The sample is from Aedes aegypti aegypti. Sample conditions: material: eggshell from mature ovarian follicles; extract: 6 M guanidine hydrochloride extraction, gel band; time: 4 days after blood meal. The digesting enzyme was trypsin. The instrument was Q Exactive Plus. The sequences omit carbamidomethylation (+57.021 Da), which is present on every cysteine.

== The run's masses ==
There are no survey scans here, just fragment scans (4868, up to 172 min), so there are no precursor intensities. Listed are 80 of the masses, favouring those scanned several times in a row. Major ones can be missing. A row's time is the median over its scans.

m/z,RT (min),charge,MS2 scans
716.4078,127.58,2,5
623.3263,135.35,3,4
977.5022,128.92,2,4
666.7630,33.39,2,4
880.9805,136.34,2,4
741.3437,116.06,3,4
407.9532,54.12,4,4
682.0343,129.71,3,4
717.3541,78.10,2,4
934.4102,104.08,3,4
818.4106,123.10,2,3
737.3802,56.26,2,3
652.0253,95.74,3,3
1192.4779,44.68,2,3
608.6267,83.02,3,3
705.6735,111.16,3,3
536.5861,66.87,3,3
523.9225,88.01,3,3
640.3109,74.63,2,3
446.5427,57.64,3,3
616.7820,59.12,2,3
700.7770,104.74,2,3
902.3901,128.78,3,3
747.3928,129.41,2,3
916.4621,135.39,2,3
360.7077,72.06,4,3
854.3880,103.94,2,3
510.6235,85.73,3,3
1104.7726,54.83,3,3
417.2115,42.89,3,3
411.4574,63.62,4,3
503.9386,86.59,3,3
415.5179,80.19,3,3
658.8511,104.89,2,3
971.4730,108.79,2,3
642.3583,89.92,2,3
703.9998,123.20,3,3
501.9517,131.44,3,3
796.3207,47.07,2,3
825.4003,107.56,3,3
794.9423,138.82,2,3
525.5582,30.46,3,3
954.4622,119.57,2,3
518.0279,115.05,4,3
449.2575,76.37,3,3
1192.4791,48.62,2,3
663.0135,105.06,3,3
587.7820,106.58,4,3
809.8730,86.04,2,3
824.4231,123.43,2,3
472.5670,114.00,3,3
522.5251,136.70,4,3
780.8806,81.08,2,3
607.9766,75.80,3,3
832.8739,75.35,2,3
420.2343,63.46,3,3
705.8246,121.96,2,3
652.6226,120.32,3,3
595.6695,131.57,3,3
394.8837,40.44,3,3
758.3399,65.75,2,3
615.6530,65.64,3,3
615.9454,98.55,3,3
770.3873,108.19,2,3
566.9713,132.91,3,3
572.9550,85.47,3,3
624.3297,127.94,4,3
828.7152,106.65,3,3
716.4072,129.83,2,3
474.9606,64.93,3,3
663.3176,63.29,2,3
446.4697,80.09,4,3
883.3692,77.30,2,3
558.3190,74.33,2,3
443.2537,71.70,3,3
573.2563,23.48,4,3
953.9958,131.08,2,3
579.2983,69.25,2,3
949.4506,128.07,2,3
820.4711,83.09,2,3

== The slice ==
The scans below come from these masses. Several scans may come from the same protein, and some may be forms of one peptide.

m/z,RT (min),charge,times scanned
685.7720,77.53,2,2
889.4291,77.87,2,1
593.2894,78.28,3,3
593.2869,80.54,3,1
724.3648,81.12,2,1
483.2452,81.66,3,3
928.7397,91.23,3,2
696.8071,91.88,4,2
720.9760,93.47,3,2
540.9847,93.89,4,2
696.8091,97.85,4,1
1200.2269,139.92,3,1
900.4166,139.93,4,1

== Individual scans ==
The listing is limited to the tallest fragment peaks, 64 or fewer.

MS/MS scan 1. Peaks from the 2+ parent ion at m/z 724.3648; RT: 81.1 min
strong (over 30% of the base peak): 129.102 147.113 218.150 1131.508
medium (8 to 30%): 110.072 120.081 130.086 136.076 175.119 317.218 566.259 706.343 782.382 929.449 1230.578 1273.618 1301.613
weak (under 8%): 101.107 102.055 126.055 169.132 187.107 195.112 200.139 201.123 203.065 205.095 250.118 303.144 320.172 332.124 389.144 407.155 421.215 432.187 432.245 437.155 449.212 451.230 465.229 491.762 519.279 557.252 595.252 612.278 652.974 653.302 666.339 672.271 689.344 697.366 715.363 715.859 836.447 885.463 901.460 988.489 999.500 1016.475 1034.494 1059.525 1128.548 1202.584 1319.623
Suggested sequence: YREYLGFSDVAK (confidence 0.99)
Source protein: AAEL006138-PA (AaeL_AAEL006138, A0A1S4FCW2)
Peaks accounted for: 147.113 (y1 +K) | 218.150 (y2 +A) | 317.218 (y3 +V) | 432.245 (y4 +D) | 519.279 (y5 +S) | 666.339 (y6 +F) | 836.447 (y8 +LG) | 1128.548 (y10 +EY) | 320.172 (b2 +YR) | 449.212 (b3 +E) | 612.278 (b4 +Y) | 782.382 (b6 +LG) | 929.449 (b7 +F) | 465.229 (b7^2) | 1016.475 (b8 +S) | 1131.508 (b9 +D) | 566.259 (b9^2) | 1230.578 (b10 +V) | 1301.613 (b11 +A) | 129.102 (y1-H2O) | 130.086 (y1-NH3) | 200.139 (y2-H2O) | 201.123 (y2-NH3) | 706.343 (y7-NH3) | 303.144 (b2-NH3) | 432.187 (b3-NH3) | 595.252 (b4-NH3) | 557.252 (b9-H2O^2) | 421.215 (a3) | 901.460 (a7) | 988.489 (a8) | 1202.584 (a10) | 1273.618 (a11) | 715.363 (precursor-H2O^2) | 203.065 (int(SD)) | 205.095 (int(GF)) | 407.155 (int(GFSD)) | 101.107 (imm(K)) | 102.055 (imm(E)) | 120.081 (imm(F)) | 136.076 (imm(Y)) | 715.859 (precursor-H2O^2+i)

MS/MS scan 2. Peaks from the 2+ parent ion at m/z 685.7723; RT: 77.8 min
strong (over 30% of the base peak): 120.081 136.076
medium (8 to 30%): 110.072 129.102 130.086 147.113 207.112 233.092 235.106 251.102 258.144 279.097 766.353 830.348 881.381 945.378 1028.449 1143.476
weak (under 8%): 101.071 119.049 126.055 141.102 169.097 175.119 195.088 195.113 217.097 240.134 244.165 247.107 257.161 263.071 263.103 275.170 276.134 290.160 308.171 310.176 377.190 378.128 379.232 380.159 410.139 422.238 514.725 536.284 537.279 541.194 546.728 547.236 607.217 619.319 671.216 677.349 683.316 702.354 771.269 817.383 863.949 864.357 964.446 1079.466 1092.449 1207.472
Suggested sequence: YDFDM(+15.99)M(+15.99)NFQK (confidence 0.99)
Source protein: AAEL006138-PA (AaeL_AAEL006138, A0A1S4FCW2)
Peaks accounted for: 147.113 (y1 +K) | 275.170 (y2 +Q) | 422.238 (y3 +F) | 536.284 (y4 +N) | 683.316 (y5 +M(+15.99)) | 830.348 (y6 +M(+15.99)) | 945.378 (y7 +D) | 1092.449 (y8 +F) | 546.728 (y8^2) | 1207.472 (y9 +D) | 279.097 (b2 +YD) | 541.194 (b4 +FD) | 129.102 (y1-H2O) | 130.086 (y1-NH3) | 257.161 (y2-H2O) | 258.144 (y2-NH3) | 619.319 (y5-CH4SO) | 766.353 (y6-CH4SO) | 881.381 (y7-CH4SO) | 1028.449 (y8-CH4SO) | 514.725 (y8-CH4SO^2) | 1143.476 (y9-CH4SO) | 251.102 (a2) | 235.106 (int(DF-CO)) | 263.071 (int(DM(+15.99))) | 263.103 (int(DF)) | 276.134 (int(FQ)) | 378.128 (int(DFD)) | 410.139 (int(FDM(+15.99))) | 101.071 (imm(Q)) | 120.081 (imm(F)) | 136.076 (imm(Y))

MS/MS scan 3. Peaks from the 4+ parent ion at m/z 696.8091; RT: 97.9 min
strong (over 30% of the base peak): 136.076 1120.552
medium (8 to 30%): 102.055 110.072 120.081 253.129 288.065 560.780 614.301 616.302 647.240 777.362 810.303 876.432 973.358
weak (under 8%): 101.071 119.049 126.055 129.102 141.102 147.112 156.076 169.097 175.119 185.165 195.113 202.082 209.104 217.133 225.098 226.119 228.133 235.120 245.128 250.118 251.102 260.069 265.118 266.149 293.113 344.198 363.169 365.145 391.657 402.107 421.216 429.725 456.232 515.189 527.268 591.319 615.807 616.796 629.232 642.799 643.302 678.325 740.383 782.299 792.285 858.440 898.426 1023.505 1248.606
Suggested sequence: HSYSGNYYESNYAQPFVYSAGSHR (confidence 0.90)
Source protein: AAEL006138-PA (AaeL_AAEL006138, A0A1S4FCW2)
Peaks accounted for: 175.119 (y1 +R) | 456.232 (y4 +GSH) | 527.268 (y5 +A) | 614.301 (y6 +S) | 777.362 (y7 +Y) | 876.432 (y8 +V) | 1023.505 (y9 +F) | 1120.552 (y10 +P) | 560.780 (y10^2) | 1248.606 (y11 +Q) | 225.098 (b2 +HS) | 615.807 (y11-H2O^2) | 616.302 (y11-NH3^2) | 629.232 (b6-NH3) | 202.082 (int(SN)) | 217.133 (int(PF-CO)) | 226.119 (int(QP)) | 245.128 (int(PF)) | 251.102 (int(SY)) | 265.118 (int(YE-CO)) | 293.113 (int(YE)) | 344.198 (int(PFV)) | 363.169 (int(YAQ)) | 365.145 (int(SNY)) | 101.071 (imm(Q)) | 102.055 (imm(E)) | 110.072 (imm(H)) | 120.081 (imm(F)) | 136.076 (imm(Y))

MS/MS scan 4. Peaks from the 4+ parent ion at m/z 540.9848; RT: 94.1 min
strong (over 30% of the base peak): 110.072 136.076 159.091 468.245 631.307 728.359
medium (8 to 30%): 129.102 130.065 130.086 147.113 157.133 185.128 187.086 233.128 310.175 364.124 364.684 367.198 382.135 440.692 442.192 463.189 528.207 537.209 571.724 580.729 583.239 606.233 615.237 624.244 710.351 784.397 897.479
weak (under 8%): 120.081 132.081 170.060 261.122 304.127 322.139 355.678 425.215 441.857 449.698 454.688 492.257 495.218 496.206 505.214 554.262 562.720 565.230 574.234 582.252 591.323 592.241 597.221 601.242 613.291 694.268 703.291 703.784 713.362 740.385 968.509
Suggested sequence: EDHLM(+15.99)FHM(+15.99)SSWPYTGYK (confidence 0.99)
Source protein: AAEL006138-PA (AaeL_AAEL006138, A0A1S4FCW2)
Peaks accounted for: 147.113 (y1 +K) | 310.175 (y2 +Y) | 367.198 (y3 +G) | 468.245 (y4 +T) | 631.307 (y5 +Y) | 728.359 (y6 +P) | 364.684 (y6^2) | 382.135 (b3 +EDH) | 495.218 (b4 +L) | 537.209 (b8^2) | 580.729 (b9^2 +S) | 624.244 (b10^2 +S) | 565.230 (b13^3 +WPY) | 129.102 (y1-H2O) | 130.086 (y1-NH3) | 613.291 (y5-H2O) | 710.351 (y6-H2O) | 355.678 (y6-H2O^2) | 364.124 (b3-H2O) | 454.688 (b7-H2O^2) | 528.207 (b8-H2O^2) | 571.724 (b9-H2O^2) | 615.237 (b10-H2O^2) | 233.128 (int(PY-CO)) | 261.122 (int(PY)) | 304.127 (int(YTG-H2O)) | 322.139 (int(YTG)) | 582.252 (int(PYTGY)) | 110.072 (imm(H)) | 120.081 (imm(F)) | 136.076 (imm(Y)) | 159.091 (imm(W))

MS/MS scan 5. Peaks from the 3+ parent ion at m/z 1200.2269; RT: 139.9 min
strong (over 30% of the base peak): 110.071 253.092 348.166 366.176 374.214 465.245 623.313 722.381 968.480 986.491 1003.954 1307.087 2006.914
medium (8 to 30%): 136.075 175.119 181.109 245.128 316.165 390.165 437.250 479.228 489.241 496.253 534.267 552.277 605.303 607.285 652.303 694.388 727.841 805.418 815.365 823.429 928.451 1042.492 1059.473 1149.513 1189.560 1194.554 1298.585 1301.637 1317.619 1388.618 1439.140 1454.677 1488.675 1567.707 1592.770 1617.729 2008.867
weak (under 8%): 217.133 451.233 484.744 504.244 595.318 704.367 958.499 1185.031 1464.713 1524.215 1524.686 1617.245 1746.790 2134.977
Suggested sequence: HDLVSAVTYPFAYQPYEYHQFNLYYDAQR (confidence 0.99)
Source protein: AAEL006138-PA (AaeL_AAEL006138, A0A1S4FCW2)
Peaks accounted for: 175.119 (y1 +R) | 374.214 (y3 +AQ) | 489.241 (y4 +D) | 652.303 (y5 +Y) | 815.365 (y6 +Y) | 928.451 (y7 +L) | 1042.492 (y8 +N) | 1189.560 (y9 +F) | 1317.619 (y10 +Q) | 1454.677 (y11 +H) | 727.841 (y11^2) | 1617.729 (y12 +Y) | 1746.790 (y13 +E) | 2006.914 (y15 +PY) | 1003.954 (y15^2) | 1149.513 (y17^2 +YQ) | 1185.031 (y18^2 +A) | 1307.087 (y20^2 +PF) | 1388.618 (y21^2 +Y) | 1439.140 (y22^2 +T) | 1488.675 (y23^2 +V) | 1567.707 (y25^2 +SA) | 1617.245 (y26^2 +V) | 253.092 (b2 +HD) | 366.176 (b3 +L) | 465.245 (b4 +V) | 552.277 (b5 +S) | 623.313 (b6 +A) | 722.381 (b7 +V) | 823.429 (b8 +T) | 986.491 (b9 +Y) | 1301.637 (b12 +PFA) | 1464.713 (b13 +Y) | 1592.770 (b14 +Q) | 1059.473 (y16-NH3^2) | 1298.585 (y20-NH3^2) | 348.166 (b3-H2O) | 534.267 (b5-H2O) | 605.303 (b6-H2O) | 704.367 (b7-H2O) | 805.418 (b8-H2O) | 968.480 (b9-H2O) | 484.744 (b9-H2O^2) | 437.250 (a4) | 595.318 (a6) | 694.388 (a7) | 958.499 (a9) | 1194.554 (precursor-NH3^3) | 217.133 (int(PF-CO)) | 245.128 (int(PF)) | 316.165 (int(PFA)) | 390.165 (int(PYE)) | 479.228 (int(YPFA)) | 607.285 (int(PFAYQ)) | 110.071 (imm(H)) | 136.075 (imm(Y))

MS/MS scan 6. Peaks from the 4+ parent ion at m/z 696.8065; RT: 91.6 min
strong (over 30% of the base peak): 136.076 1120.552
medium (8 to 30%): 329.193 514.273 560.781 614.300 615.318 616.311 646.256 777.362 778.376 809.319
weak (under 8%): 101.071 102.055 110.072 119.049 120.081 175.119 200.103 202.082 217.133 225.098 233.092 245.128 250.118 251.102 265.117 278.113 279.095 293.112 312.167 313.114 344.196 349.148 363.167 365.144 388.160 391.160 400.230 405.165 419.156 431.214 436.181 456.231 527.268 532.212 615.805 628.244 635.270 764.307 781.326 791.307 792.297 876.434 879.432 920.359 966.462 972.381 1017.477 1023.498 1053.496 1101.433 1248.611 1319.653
Same precursor as scan 3, but 6 min earlier. The peaks in common include scan 3's y5, y6, y7, y8, y9, y10, y10^2 and y11.
Suggested sequence: HSYSGNYYESNYAQPFVYSAGSHR (confidence 0.99)
Source protein: AAEL006138-PA (AaeL_AAEL006138, A0A1S4FCW2)
Peaks accounted for: 175.119 (y1 +R) | 456.231 (y4 +GSH) | 527.268 (y5 +A) | 614.300 (y6 +S) | 777.362 (y7 +Y) | 876.434 (y8 +V) | 1023.498 (y9 +F) | 1120.552 (y10 +P) | 560.781 (y10^2) | 1248.611 (y11 +Q) | 1319.653 (y12 +A) | 225.098 (b2 +HS) | 388.160 (b3 +Y) | 532.212 (b5 +SG) | 646.256 (b6 +N) | 809.319 (b7 +Y) | 405.165 (b7^2) | 972.381 (b8 +Y) | 1101.433 (b9 +E) | 615.805 (y11-H2O^2) | 628.244 (b6-H2O) | 791.307 (b7-H2O) | 792.297 (b7-NH3) | 781.326 (a7) | 200.103 (int(AQ)) | 202.082 (int(SN)) | 217.133 (int(PF-CO)) | 233.092 (int(SY-H2O)) | 245.128 (int(PF)) | 250.118 (int(NY-CO)) | 251.102 (int(SY)) | 265.117 (int(YE-CO)) | 278.113 (int(NY)) | 293.112 (int(YE)) | 344.196 (int(PFV)) | 349.148 (int(NYA)) | 363.167 (int(YAQ)) | 365.144 (int(SNY)) | 436.181 (int(SNYA)) | 101.071 (imm(Q)) | 102.055 (imm(E)) | 110.072 (imm(H)) | 120.081 (imm(F)) | 136.076 (imm(Y))

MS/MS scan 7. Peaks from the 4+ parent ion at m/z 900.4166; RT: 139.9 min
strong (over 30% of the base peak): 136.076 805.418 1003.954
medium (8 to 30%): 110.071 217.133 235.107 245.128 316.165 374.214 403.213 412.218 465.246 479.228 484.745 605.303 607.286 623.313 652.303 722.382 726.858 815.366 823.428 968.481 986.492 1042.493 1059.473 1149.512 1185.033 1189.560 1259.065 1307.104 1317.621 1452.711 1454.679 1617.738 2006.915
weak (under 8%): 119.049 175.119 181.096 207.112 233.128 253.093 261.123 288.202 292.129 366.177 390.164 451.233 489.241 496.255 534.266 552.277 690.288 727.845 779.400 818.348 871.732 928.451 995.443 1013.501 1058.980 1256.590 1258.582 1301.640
The same neutral mass as scan 5, in a different charge state and at about the same time. Recurring here: that scan's y11, y11^2, y12, y15, y15^2, y17^2, y18^2 and y20^2.
Suggested sequence: HDLVSAVTYPFAYQPYEYHQFNLYYDAQR (confidence 0.90)
Source protein: AAEL006138-PA (AaeL_AAEL006138, A0A1S4FCW2)
Peaks accounted for: 175.119 (y1 +R) | 374.214 (y3 +AQ) | 489.241 (y4 +D) | 652.303 (y5 +Y) | 815.366 (y6 +Y) | 928.451 (y7 +L) | 1042.493 (y8 +N) | 1189.560 (y9 +F) | 1317.621 (y10 +Q) | 1454.679 (y11 +H) | 727.845 (y11^2) | 1617.738 (y12 +Y) | 2006.915 (y15 +PYE) | 1003.954 (y15^2) | 1149.512 (y17^2 +YQ) | 1185.033 (y18^2 +A) | 1307.104 (y20^2 +PF) | 871.732 (y20^3) | 253.093 (b2 +HD) | 366.177 (b3 +L) | 465.246 (b4 +V) | 233.128 (b4^2) | 552.277 (b5 +S) | 623.313 (b6 +A) | 722.382 (b7 +V) | 823.428 (b8 +T) | 412.218 (b8^2) | 986.492 (b9 +Y) | 1301.640 (b12 +PFA) | 995.443 (y15-NH3^2) | 1058.980 (y16-H2O^2) | 1059.473 (y16-NH3^2) | 534.266 (b5-H2O) | 605.303 (b6-H2O) | 805.418 (b8-H2O) | 403.213 (b8-H2O^2) | 968.481 (b9-H2O) | 484.745 (b9-H2O^2) | 207.112 (int(AY-CO)) | 217.133 (int(PF-CO)) | 235.107 (int(AY)) | 245.128 (int(PF)) | 261.123 (int(YP)) | 292.129 (int(YQ)) | 316.165 (int(PFA)) | 390.164 (int(PYE)) | 479.228 (int(YPFA)) | 607.286 (int(PFAYQ)) | 690.288 (int(PYEYH)) | 818.348 (int(PYEYHQ)) | 110.071 (imm(H)) | 136.076 (imm(Y))

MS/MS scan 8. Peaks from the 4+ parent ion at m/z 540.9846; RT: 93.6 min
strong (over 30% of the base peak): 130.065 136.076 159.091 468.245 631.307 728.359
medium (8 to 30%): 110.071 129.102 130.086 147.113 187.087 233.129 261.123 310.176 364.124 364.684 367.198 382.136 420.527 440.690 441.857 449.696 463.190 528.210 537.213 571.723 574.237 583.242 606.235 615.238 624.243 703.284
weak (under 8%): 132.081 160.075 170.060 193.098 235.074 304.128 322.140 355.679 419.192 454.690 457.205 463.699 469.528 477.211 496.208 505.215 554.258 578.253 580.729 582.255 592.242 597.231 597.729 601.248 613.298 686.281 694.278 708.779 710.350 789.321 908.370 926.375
The same precursor as scan 4. Recurring here: that scan's b10^2, y1, y2, y3, y4, y5, y6 and y6^2.
Suggested sequence: EDHLM(+15.99)FHM(+15.99)SSWPYTGYK (confidence 0.99)
Source protein: AAEL006138-PA (AaeL_AAEL006138, A0A1S4FCW2)
Peaks accounted for: 147.113 (y1 +K) | 310.176 (y2 +Y) | 367.198 (y3 +G) | 468.245 (y4 +T) | 631.307 (y5 +Y) | 728.359 (y6 +P) | 364.684 (y6^2) | 382.136 (b3 +EDH) | 789.321 (b6 +LM(+15.99)F) | 926.375 (b7 +H) | 463.699 (b7^2) | 537.213 (b8^2 +M(+15.99)) | 580.729 (b9^2 +S) | 624.243 (b10^2 +S) | 129.102 (y1-H2O) | 130.086 (y1-NH3) | 613.298 (y5-H2O) | 710.350 (y6-H2O) | 355.679 (y6-H2O^2) | 364.124 (b3-H2O) | 477.211 (b4-H2O) | 578.253 (b5-CH4SO) | 908.370 (b7-H2O) | 454.690 (b7-H2O^2) | 528.210 (b8-H2O^2) | 571.723 (b9-H2O^2) | 615.238 (b10-H2O^2) | 233.129 (int(PY-CO)) | 235.074 (int(M(+15.99)S)) | 261.123 (int(PY)) | 304.128 (int(YTG-H2O)) | 322.140 (int(YTG)) | 419.192 (int(PYTG)) | 582.255 (int(PYTGY)) | 110.071 (imm(H)) | 136.076 (imm(Y)) | 159.091 (imm(W))

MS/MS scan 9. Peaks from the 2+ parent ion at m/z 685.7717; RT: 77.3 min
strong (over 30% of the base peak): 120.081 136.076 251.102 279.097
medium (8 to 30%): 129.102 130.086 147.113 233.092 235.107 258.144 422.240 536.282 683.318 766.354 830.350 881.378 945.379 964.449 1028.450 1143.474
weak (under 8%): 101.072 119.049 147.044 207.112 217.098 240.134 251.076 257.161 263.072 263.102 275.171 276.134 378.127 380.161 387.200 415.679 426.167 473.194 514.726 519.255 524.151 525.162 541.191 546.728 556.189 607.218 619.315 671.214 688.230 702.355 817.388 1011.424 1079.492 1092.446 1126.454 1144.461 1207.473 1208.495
The same precursor as scan 2. Recurring here: scan 2's y3, y4, y5, y6, y7, y8, y8^2 and y9.
Suggested sequence: YDFDM(+15.99)M(+15.99)NFQK (confidence 0.99)
Source protein: AAEL006138-PA (AaeL_AAEL006138, A0A1S4FCW2)
Peaks accounted for: 147.113 (y1 +K) | 275.171 (y2 +Q) | 422.240 (y3 +F) | 536.282 (y4 +N) | 683.318 (y5 +M(+15.99)) | 830.350 (y6 +M(+15.99)) | 415.679 (y6^2) | 945.379 (y7 +D) | 473.194 (y7^2) | 1092.446 (y8 +F) | 546.728 (y8^2) | 1207.473 (y9 +D) | 279.097 (b2 +YD) | 426.167 (b3 +F) | 541.191 (b4 +D) | 688.230 (b5 +M(+15.99)) | 129.102 (y1-H2O) | 130.086 (y1-NH3) | 257.161 (y2-H2O) | 258.144 (y2-NH3) | 519.255 (y4-NH3) | 619.315 (y5-CH4SO) | 766.354 (y6-CH4SO) | 881.378 (y7-CH4SO) | 1028.450 (y8-CH4SO) | 514.726 (y8-CH4SO^2) | 1143.474 (y9-CH4SO) | 251.102 (a2) | 235.107 (int(DF-CO)) | 263.102 (int(DF)) | 276.134 (int(FQ)) | 378.127 (int(DFD)) | 524.151 (int(DM(+15.99)M(+15.99)N)) | 525.162 (int(DFDM(+15.99))) | 556.189 (int(M(+15.99)M(+15.99)NF)) | 101.072 (imm(Q)) | 120.081 (imm(F)) | 136.076 (imm(Y))

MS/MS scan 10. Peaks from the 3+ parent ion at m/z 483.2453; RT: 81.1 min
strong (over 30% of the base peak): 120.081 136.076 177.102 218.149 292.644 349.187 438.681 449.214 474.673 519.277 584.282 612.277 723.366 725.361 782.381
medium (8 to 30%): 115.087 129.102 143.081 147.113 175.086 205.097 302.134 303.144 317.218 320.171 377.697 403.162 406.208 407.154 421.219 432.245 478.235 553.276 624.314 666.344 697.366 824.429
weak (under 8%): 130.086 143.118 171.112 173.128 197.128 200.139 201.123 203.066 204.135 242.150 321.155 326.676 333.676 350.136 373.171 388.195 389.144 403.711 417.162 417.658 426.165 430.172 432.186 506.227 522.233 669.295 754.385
The same neutral mass as scan 1, at another charge and at about the same time. Shared peaks include that scan's b4, b6, y1, y2, y3, y4, y5 and y6.
Suggested sequence: YREYLGFSDVAK (confidence 0.99)
Source protein: AAEL006138-PA (AaeL_AAEL006138, A0A1S4FCW2)
Peaks accounted for: 147.113 (y1 +K) | 218.149 (y2 +A) | 317.218 (y3 +V) | 432.245 (y4 +D) | 519.277 (y5 +S) | 666.344 (y6 +F) | 333.676 (y6^2) | 723.366 (y7 +G) | 320.171 (b2 +YR) | 449.214 (b3 +E) | 612.277 (b4 +Y) | 725.361 (b5 +L) | 782.381 (b6 +G) | 129.102 (y1-H2O) | 130.086 (y1-NH3) | 200.139 (y2-H2O) | 201.123 (y2-NH3) | 303.144 (b2-NH3) | 432.186 (b3-NH3) | 421.219 (a3) | 584.282 (a4) | 697.366 (a5) | 754.385 (a6) | 143.118 (int(LG-CO)) | 171.112 (int(LG)) | 177.102 (int(GF-CO)) | 203.066 (int(SD)) | 205.097 (int(GF)) | 302.134 (int(SDV)) | 350.136 (int(FSD)) | 373.171 (int(SDVA)) | 407.154 (int(GFSD)) | 120.081 (imm(F)) | 136.076 (imm(Y))

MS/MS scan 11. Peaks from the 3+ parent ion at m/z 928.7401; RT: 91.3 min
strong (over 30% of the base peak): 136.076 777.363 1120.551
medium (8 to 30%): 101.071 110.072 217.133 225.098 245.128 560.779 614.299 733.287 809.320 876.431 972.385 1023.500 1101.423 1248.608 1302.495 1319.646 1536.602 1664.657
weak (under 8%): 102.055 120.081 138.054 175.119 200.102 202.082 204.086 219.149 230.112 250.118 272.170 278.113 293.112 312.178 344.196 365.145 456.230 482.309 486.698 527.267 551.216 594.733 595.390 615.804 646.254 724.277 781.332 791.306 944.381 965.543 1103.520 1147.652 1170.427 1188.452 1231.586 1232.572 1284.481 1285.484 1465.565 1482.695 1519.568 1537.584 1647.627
The same neutral mass as scan 6, at another charge and at about the same time. The peaks in common include scan 6's y6, y7, y8, y9, y10, y10^2, y11 and y12.
Suggested sequence: HSYSGNYYESNYAQPFVYSAGSHR (confidence 0.99)
Source protein: AAEL006138-PA (AaeL_AAEL006138, A0A1S4FCW2)
Peaks accounted for: 175.119 (y1 +R) | 312.178 (y2 +H) | 456.230 (y4 +GS) | 527.267 (y5 +A) | 614.299 (y6 +S) | 777.363 (y7 +Y) | 876.431 (y8 +V) | 1023.500 (y9 +F) | 1120.551 (y10 +P) | 560.779 (y10^2) | 1248.608 (y11 +Q) | 1319.646 (y12 +A) | 225.098 (b2 +HS) | 646.254 (b6) | 809.320 (b7 +Y) | 972.385 (b8 +Y) | 486.698 (b8^2) | 1101.423 (b9 +E) | 551.216 (b9^2) | 1188.452 (b10 +S) | 594.733 (b10^2) | 1302.495 (b11 +N) | 1465.565 (b12 +Y) | 733.287 (b12^2) | 1536.602 (b13 +A) | 1664.657 (b14 +Q) | 1103.520 (y10-NH3) | 1231.586 (y11-NH3) | 615.804 (y11-H2O^2) | 791.306 (b7-H2O) | 1284.481 (b11-H2O) | 1285.484 (b11-NH3) | 724.277 (b12-H2O^2) | 1519.568 (b13-NH3) | 1647.627 (b14-NH3) | 200.102 (int(AQ)) | 202.082 (int(SN)) | 217.133 (int(PF-CO)) | 245.128 (int(PF)) | 250.118 (int(NY-CO)) | 278.113 (int(NY)) | 293.112 (int(YE)) | 344.196 (int(PFV)) | 365.145 (int(SNY)) | 101.071 (imm(Q)) | 102.055 (imm(E)) | 110.072 (imm(H)) | 120.081 (imm(F)) | 136.076 (imm(Y))

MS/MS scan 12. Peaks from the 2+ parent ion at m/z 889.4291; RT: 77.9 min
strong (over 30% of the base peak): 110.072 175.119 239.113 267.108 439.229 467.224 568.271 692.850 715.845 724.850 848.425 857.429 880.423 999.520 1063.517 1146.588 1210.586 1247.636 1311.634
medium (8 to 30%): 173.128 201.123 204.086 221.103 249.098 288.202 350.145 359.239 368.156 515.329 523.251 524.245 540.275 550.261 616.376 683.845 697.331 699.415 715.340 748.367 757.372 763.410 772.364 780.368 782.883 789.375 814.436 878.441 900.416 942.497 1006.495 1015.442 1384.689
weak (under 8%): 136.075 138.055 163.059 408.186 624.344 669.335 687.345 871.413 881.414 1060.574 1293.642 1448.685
Suggested sequence: SLEHTFGQDM(+15.99)TGVALR (confidence 0.99)
Source protein: AAEL006138-PA (AaeL_AAEL006138, A0A1S4FCW2)
Peaks accounted for: 175.119 (y1 +R) | 288.202 (y2 +L) | 359.239 (y3 +A) | 515.329 (y5 +GV) | 616.376 (y6 +T) | 763.410 (y7 +M(+15.99)) | 878.441 (y8 +D) | 1006.495 (y9 +Q) | 1063.517 (y10 +G) | 1210.586 (y11 +F) | 1311.634 (y12 +T) | 1448.685 (y13 +H) | 724.850 (y13^2) | 789.375 (y14^2 +E) | 201.123 (b2 +SL) | 467.224 (b4 +EH) | 568.271 (b5 +T) | 715.340 (b6 +F) | 772.364 (b7 +G) | 900.416 (b8 +Q) | 1015.442 (b9 +D) | 699.415 (y7-CH4SO) | 814.436 (y8-CH4SO) | 942.497 (y9-CH4SO) | 999.520 (y10-CH4SO) | 1146.588 (y11-CH4SO) | 1247.636 (y12-CH4SO) | 1384.689 (y13-CH4SO) | 692.850 (y13-CH4SO^2) | 715.845 (y13-H2O^2) | 757.372 (y14-CH4SO^2) | 780.368 (y14-H2O^2) | 550.261 (b5-H2O) | 697.331 (b6-H2O) | 173.128 (a2) | 439.229 (a4) | 540.275 (a5) | 687.345 (a6) | 857.429 (precursor-CH4SO^2) | 880.423 (precursor-H2O^2) | 221.103 (int(HT-H2O)) | 239.113 (int(HT)) | 249.098 (int(EH-H2O)) | 267.108 (int(EH)) | 350.145 (int(EHT-H2O)) | 368.156 (int(EHT)) | 110.072 (imm(H))

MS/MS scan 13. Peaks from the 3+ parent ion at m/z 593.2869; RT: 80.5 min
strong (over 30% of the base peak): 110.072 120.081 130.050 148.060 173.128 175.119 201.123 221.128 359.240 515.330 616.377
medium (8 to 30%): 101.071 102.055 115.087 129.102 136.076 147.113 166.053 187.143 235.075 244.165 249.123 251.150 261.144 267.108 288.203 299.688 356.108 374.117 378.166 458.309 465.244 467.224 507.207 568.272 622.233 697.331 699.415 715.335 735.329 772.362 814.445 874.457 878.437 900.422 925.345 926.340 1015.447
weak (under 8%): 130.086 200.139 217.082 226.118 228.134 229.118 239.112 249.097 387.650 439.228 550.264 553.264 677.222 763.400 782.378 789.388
The same neutral mass as scan 12, at another charge, but 3 min later. The peaks in common include that scan's b8, b9, y1, y2, y3, y5, y6 and y8.
Suggested sequence: SLEHTFGQDM(+15.99)TGVALR (confidence 0.99)
Source protein: AAEL006138-PA (AaeL_AAEL006138, A0A1S4FCW2)
Peaks accounted for: 175.119 (y1 +R) | 288.203 (y2 +L) | 359.240 (y3 +A) | 458.309 (y4 +V) | 515.330 (y5 +G) | 616.377 (y6 +T) | 878.437 (y8 +DM(+15.99)) | 201.123 (b2 +SL) | 467.224 (b4 +EH) | 568.272 (b5 +T) | 715.335 (b6 +F) | 772.362 (b7 +G) | 900.422 (b8 +Q) | 1015.447 (b9 +D) | 299.688 (y6-H2O^2) | 699.415 (y7-CH4SO) | 814.445 (y8-CH4SO) | 550.264 (b5-H2O) | 697.331 (b6-H2O) | 173.128 (a2) | 439.228 (a4) | 221.128 (int(TF-CO)) | 228.134 (int(GVA)) | 239.112 (int(HT)) | 249.097 (int(EH-H2O)) | 249.123 (int(TF)) | 267.108 (int(EH)) | 101.071 (imm(Q)) | 102.055 (imm(E)) | 110.072 (imm(H)) | 120.081 (imm(F))

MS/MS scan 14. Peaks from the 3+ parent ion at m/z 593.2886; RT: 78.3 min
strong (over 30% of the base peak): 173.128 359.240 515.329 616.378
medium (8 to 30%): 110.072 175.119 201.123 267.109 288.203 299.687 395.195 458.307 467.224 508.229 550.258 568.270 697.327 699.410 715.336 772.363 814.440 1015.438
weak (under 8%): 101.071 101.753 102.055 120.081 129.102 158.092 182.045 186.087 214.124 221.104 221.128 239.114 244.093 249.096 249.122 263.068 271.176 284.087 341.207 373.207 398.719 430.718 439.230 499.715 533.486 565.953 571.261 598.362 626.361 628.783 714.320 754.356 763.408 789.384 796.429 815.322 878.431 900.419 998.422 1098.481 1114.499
The same neutral mass as scan 12, at another charge and at about the same time. Shared peaks include scan 12's b9, y1, y2, y3, y5, y6, y7 and y8.
Suggested sequence: SLEHTFGQDM(+15.99)TGVALR (confidence 0.99)
Source protein: AAEL006138-PA (AaeL_AAEL006138, A0A1S4FCW2)
Peaks accounted for: 175.119 (y1 +R) | 288.203 (y2 +L) | 359.240 (y3 +A) | 458.307 (y4 +V) | 515.329 (y5 +G) | 616.378 (y6 +T) | 763.408 (y7 +M(+15.99)) | 878.431 (y8 +D) | 201.123 (b2 +SL) | 467.224 (b4 +EH) | 568.270 (b5 +T) | 715.336 (b6 +F) | 772.363 (b7 +G) | 900.419 (b8 +Q) | 1015.438 (b9 +D) | 508.229 (b9^2) | 158.092 (y1-NH3) | 271.176 (y2-NH3) | 598.362 (y6-H2O) | 299.687 (y6-H2O^2) | 699.410 (y7-CH4SO) | 373.207 (y7-H2O^2) | 814.440 (y8-CH4SO) | 430.718 (y8-H2O^2) | 550.258 (b5-H2O) | 697.327 (b6-H2O) | 754.356 (b7-H2O) | 998.422 (b9-NH3) | 499.715 (b9-NH3^2) | 1098.481 (b10-CH4SO) | 173.128 (a2) | 439.230 (a4) | 186.087 (int(GQ)) | 221.104 (int(HT-H2O)) | 221.128 (int(TF-CO)) | 239.114 (int(HT)) | 244.093 (int(QD)) | 249.096 (int(EH-H2O)) | 249.122 (int(TF)) | 263.068 (int(DM(+15.99))) | 267.109 (int(EH)) | 101.071 (imm(Q)) | 102.055 (imm(E)) | 110.072 (imm(H)) | 120.081 (imm(F))

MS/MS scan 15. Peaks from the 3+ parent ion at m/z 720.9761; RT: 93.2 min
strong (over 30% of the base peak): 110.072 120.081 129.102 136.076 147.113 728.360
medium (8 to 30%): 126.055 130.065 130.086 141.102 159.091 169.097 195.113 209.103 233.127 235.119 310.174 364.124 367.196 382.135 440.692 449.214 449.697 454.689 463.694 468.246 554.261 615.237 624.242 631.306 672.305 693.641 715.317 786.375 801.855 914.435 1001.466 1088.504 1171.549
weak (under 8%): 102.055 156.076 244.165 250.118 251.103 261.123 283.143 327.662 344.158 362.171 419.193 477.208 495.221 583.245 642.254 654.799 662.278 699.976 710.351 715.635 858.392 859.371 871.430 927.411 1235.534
The same neutral mass as scan 8, in a different charge state and at about the same time. Shared peaks include scan 8's b7^2, b10^2, y1, y2, y3, y4, y5 and y6.
Suggested sequence: EDHLM(+15.99)FHM(+15.99)SSWPYTGYK (confidence 0.99)
Source protein: AAEL006138-PA (AaeL_AAEL006138, A0A1S4FCW2)
Peaks accounted for: 147.113 (y1 +K) | 310.174 (y2 +Y) | 367.196 (y3 +G) | 468.246 (y4 +T) | 631.306 (y5 +Y) | 728.360 (y6 +P) | 914.435 (y7 +W) | 1001.466 (y8 +S) | 1088.504 (y9 +S) | 1235.534 (y10 +M(+15.99)) | 382.135 (b3 +EDH) | 495.221 (b4 +L) | 642.254 (b5 +M(+15.99)) | 463.694 (b7^2 +FH) | 624.242 (b10^2 +M(+15.99)SS) | 129.102 (y1-H2O) | 130.086 (y1-NH3) | 710.351 (y6-H2O) | 449.214 (y7-NH3^2) | 364.124 (b3-H2O) | 477.208 (b4-H2O) | 454.689 (b7-H2O^2) | 615.237 (b10-H2O^2) | 102.055 (a1) | 233.127 (int(PY-CO)) | 261.123 (int(PY)) | 344.158 (int(PYT-H2O)) | 362.171 (int(PYT)) | 419.193 (int(PYTG)) | 110.072 (imm(H)) | 120.081 (imm(F)) | 136.076 (imm(Y)) | 159.091 (imm(W))

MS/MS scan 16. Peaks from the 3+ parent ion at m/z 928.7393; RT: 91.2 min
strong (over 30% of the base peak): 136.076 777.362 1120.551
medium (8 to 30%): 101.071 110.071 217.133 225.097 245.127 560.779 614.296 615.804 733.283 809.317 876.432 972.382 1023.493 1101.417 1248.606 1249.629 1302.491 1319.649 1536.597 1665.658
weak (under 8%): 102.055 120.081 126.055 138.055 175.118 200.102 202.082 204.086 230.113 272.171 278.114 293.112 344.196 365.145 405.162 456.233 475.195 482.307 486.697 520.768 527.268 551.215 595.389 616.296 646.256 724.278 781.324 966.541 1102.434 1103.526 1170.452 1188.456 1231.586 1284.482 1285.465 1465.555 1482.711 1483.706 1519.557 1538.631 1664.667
Same neutral mass as scan 6, in a different charge state and at about the same time. Recurring here: scan 6's y6, y7, y8, y9, y10, y10^2, y11 and y12.
Suggested sequence: HSYSGNYYESNYAQPFVYSAGSHR (confidence 0.99)
Source protein: AAEL006138-PA (AaeL_AAEL006138, A0A1S4FCW2)
Peaks accounted for: 175.118 (y1 +R) | 456.233 (y4 +GSH) | 527.268 (y5 +A) | 614.296 (y6 +S) | 777.362 (y7 +Y) | 876.432 (y8 +V) | 1023.493 (y9 +F) | 1120.551 (y10 +P) | 560.779 (y10^2) | 1248.606 (y11 +Q) | 1319.649 (y12 +A) | 1482.711 (y13 +Y) | 225.097 (b2 +HS) | 475.195 (b4 +YS) | 646.256 (b6 +GN) | 809.317 (b7 +Y) | 405.162 (b7^2) | 972.382 (b8 +Y) | 486.697 (b8^2) | 1101.417 (b9 +E) | 551.215 (b9^2) | 1188.456 (b10 +S) | 1302.491 (b11 +N) | 1465.555 (b12 +Y) | 733.283 (b12^2) | 1536.597 (b13 +A) | 1664.667 (b14 +Q) | 1103.526 (y10-NH3) | 1231.586 (y11-NH3) | 615.804 (y11-H2O^2) | 616.296 (y11-NH3^2) | 1170.452 (b10-H2O) | 1284.482 (b11-H2O) | 1285.465 (b11-NH3) | 724.278 (b12-H2O^2) | 1519.557 (b13-NH3) | 781.324 (a7) | 200.102 (int(AQ)) | 202.082 (int(SN)) | 217.133 (int(PF-CO)) | 245.127 (int(PF)) | 278.114 (int(NY)) | 293.112 (int(YE)) | 344.196 (int(PFV)) | 365.145 (int(SNY)) | 101.071 (imm(Q)) | 102.055 (imm(E)) | 110.071 (imm(H)) | 120.081 (imm(F)) | 136.076 (imm(Y)) | 1483.706 (y13+i) | 1665.658 (b14+i)

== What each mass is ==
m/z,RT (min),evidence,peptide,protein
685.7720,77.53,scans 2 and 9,YDFDM(+15.99)M(+15.99)NFQK,AAEL006138-PA (A0A1S4FCW2)
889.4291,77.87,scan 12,SLEHTFGQDM(+15.99)TGVALR,AAEL006138-PA (A0A1S4FCW2)
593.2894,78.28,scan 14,SLEHTFGQDM(+15.99)TGVALR,AAEL006138-PA (A0A1S4FCW2)
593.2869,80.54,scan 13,SLEHTFGQDM(+15.99)TGVALR,AAEL006138-PA (A0A1S4FCW2)
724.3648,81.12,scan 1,YREYLGFSDVAK,AAEL006138-PA (A0A1S4FCW2)
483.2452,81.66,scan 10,YREYLGFSDVAK,AAEL006138-PA (A0A1S4FCW2)
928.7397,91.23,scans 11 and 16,HSYSGNYYESNYAQPFVYSAGSHR,AAEL006138-PA (A0A1S4FCW2)
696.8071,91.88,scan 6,HSYSGNYYESNYAQPFVYSAGSHR,AAEL006138-PA (A0A1S4FCW2)
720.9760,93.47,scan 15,EDHLM(+15.99)FHM(+15.99)SSWPYTGYK,AAEL006138-PA (A0A1S4FCW2)
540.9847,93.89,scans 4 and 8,EDHLM(+15.99)FHM(+15.99)SSWPYTGYK,AAEL006138-PA (A0A1S4FCW2)
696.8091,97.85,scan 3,HSYSGNYYESNYAQPFVYSAGSHR,AAEL006138-PA (A0A1S4FCW2)
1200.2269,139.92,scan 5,HDLVSAVTYPFAYQPYEYHQFNLYYDAQR,AAEL006138-PA (A0A1S4FCW2)
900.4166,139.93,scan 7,HDLVSAVTYPFAYQPYEYHQFNLYYDAQR,AAEL006138-PA (A0A1S4FCW2)

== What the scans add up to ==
- Scans 1, 2, 3, 4, 5, 6, 7, 8, 9, 10, 11, 12, 13, 14, 15 and 16: 6 peptides of AAEL006138-PA (AaeL_AAEL006138, A0A1S4FCW2). These scans cover residues 1273-1289, 1315-1330, 1335-1344, 1352-1380, 1411-1434 and 1571-1582 of its 2142 residues.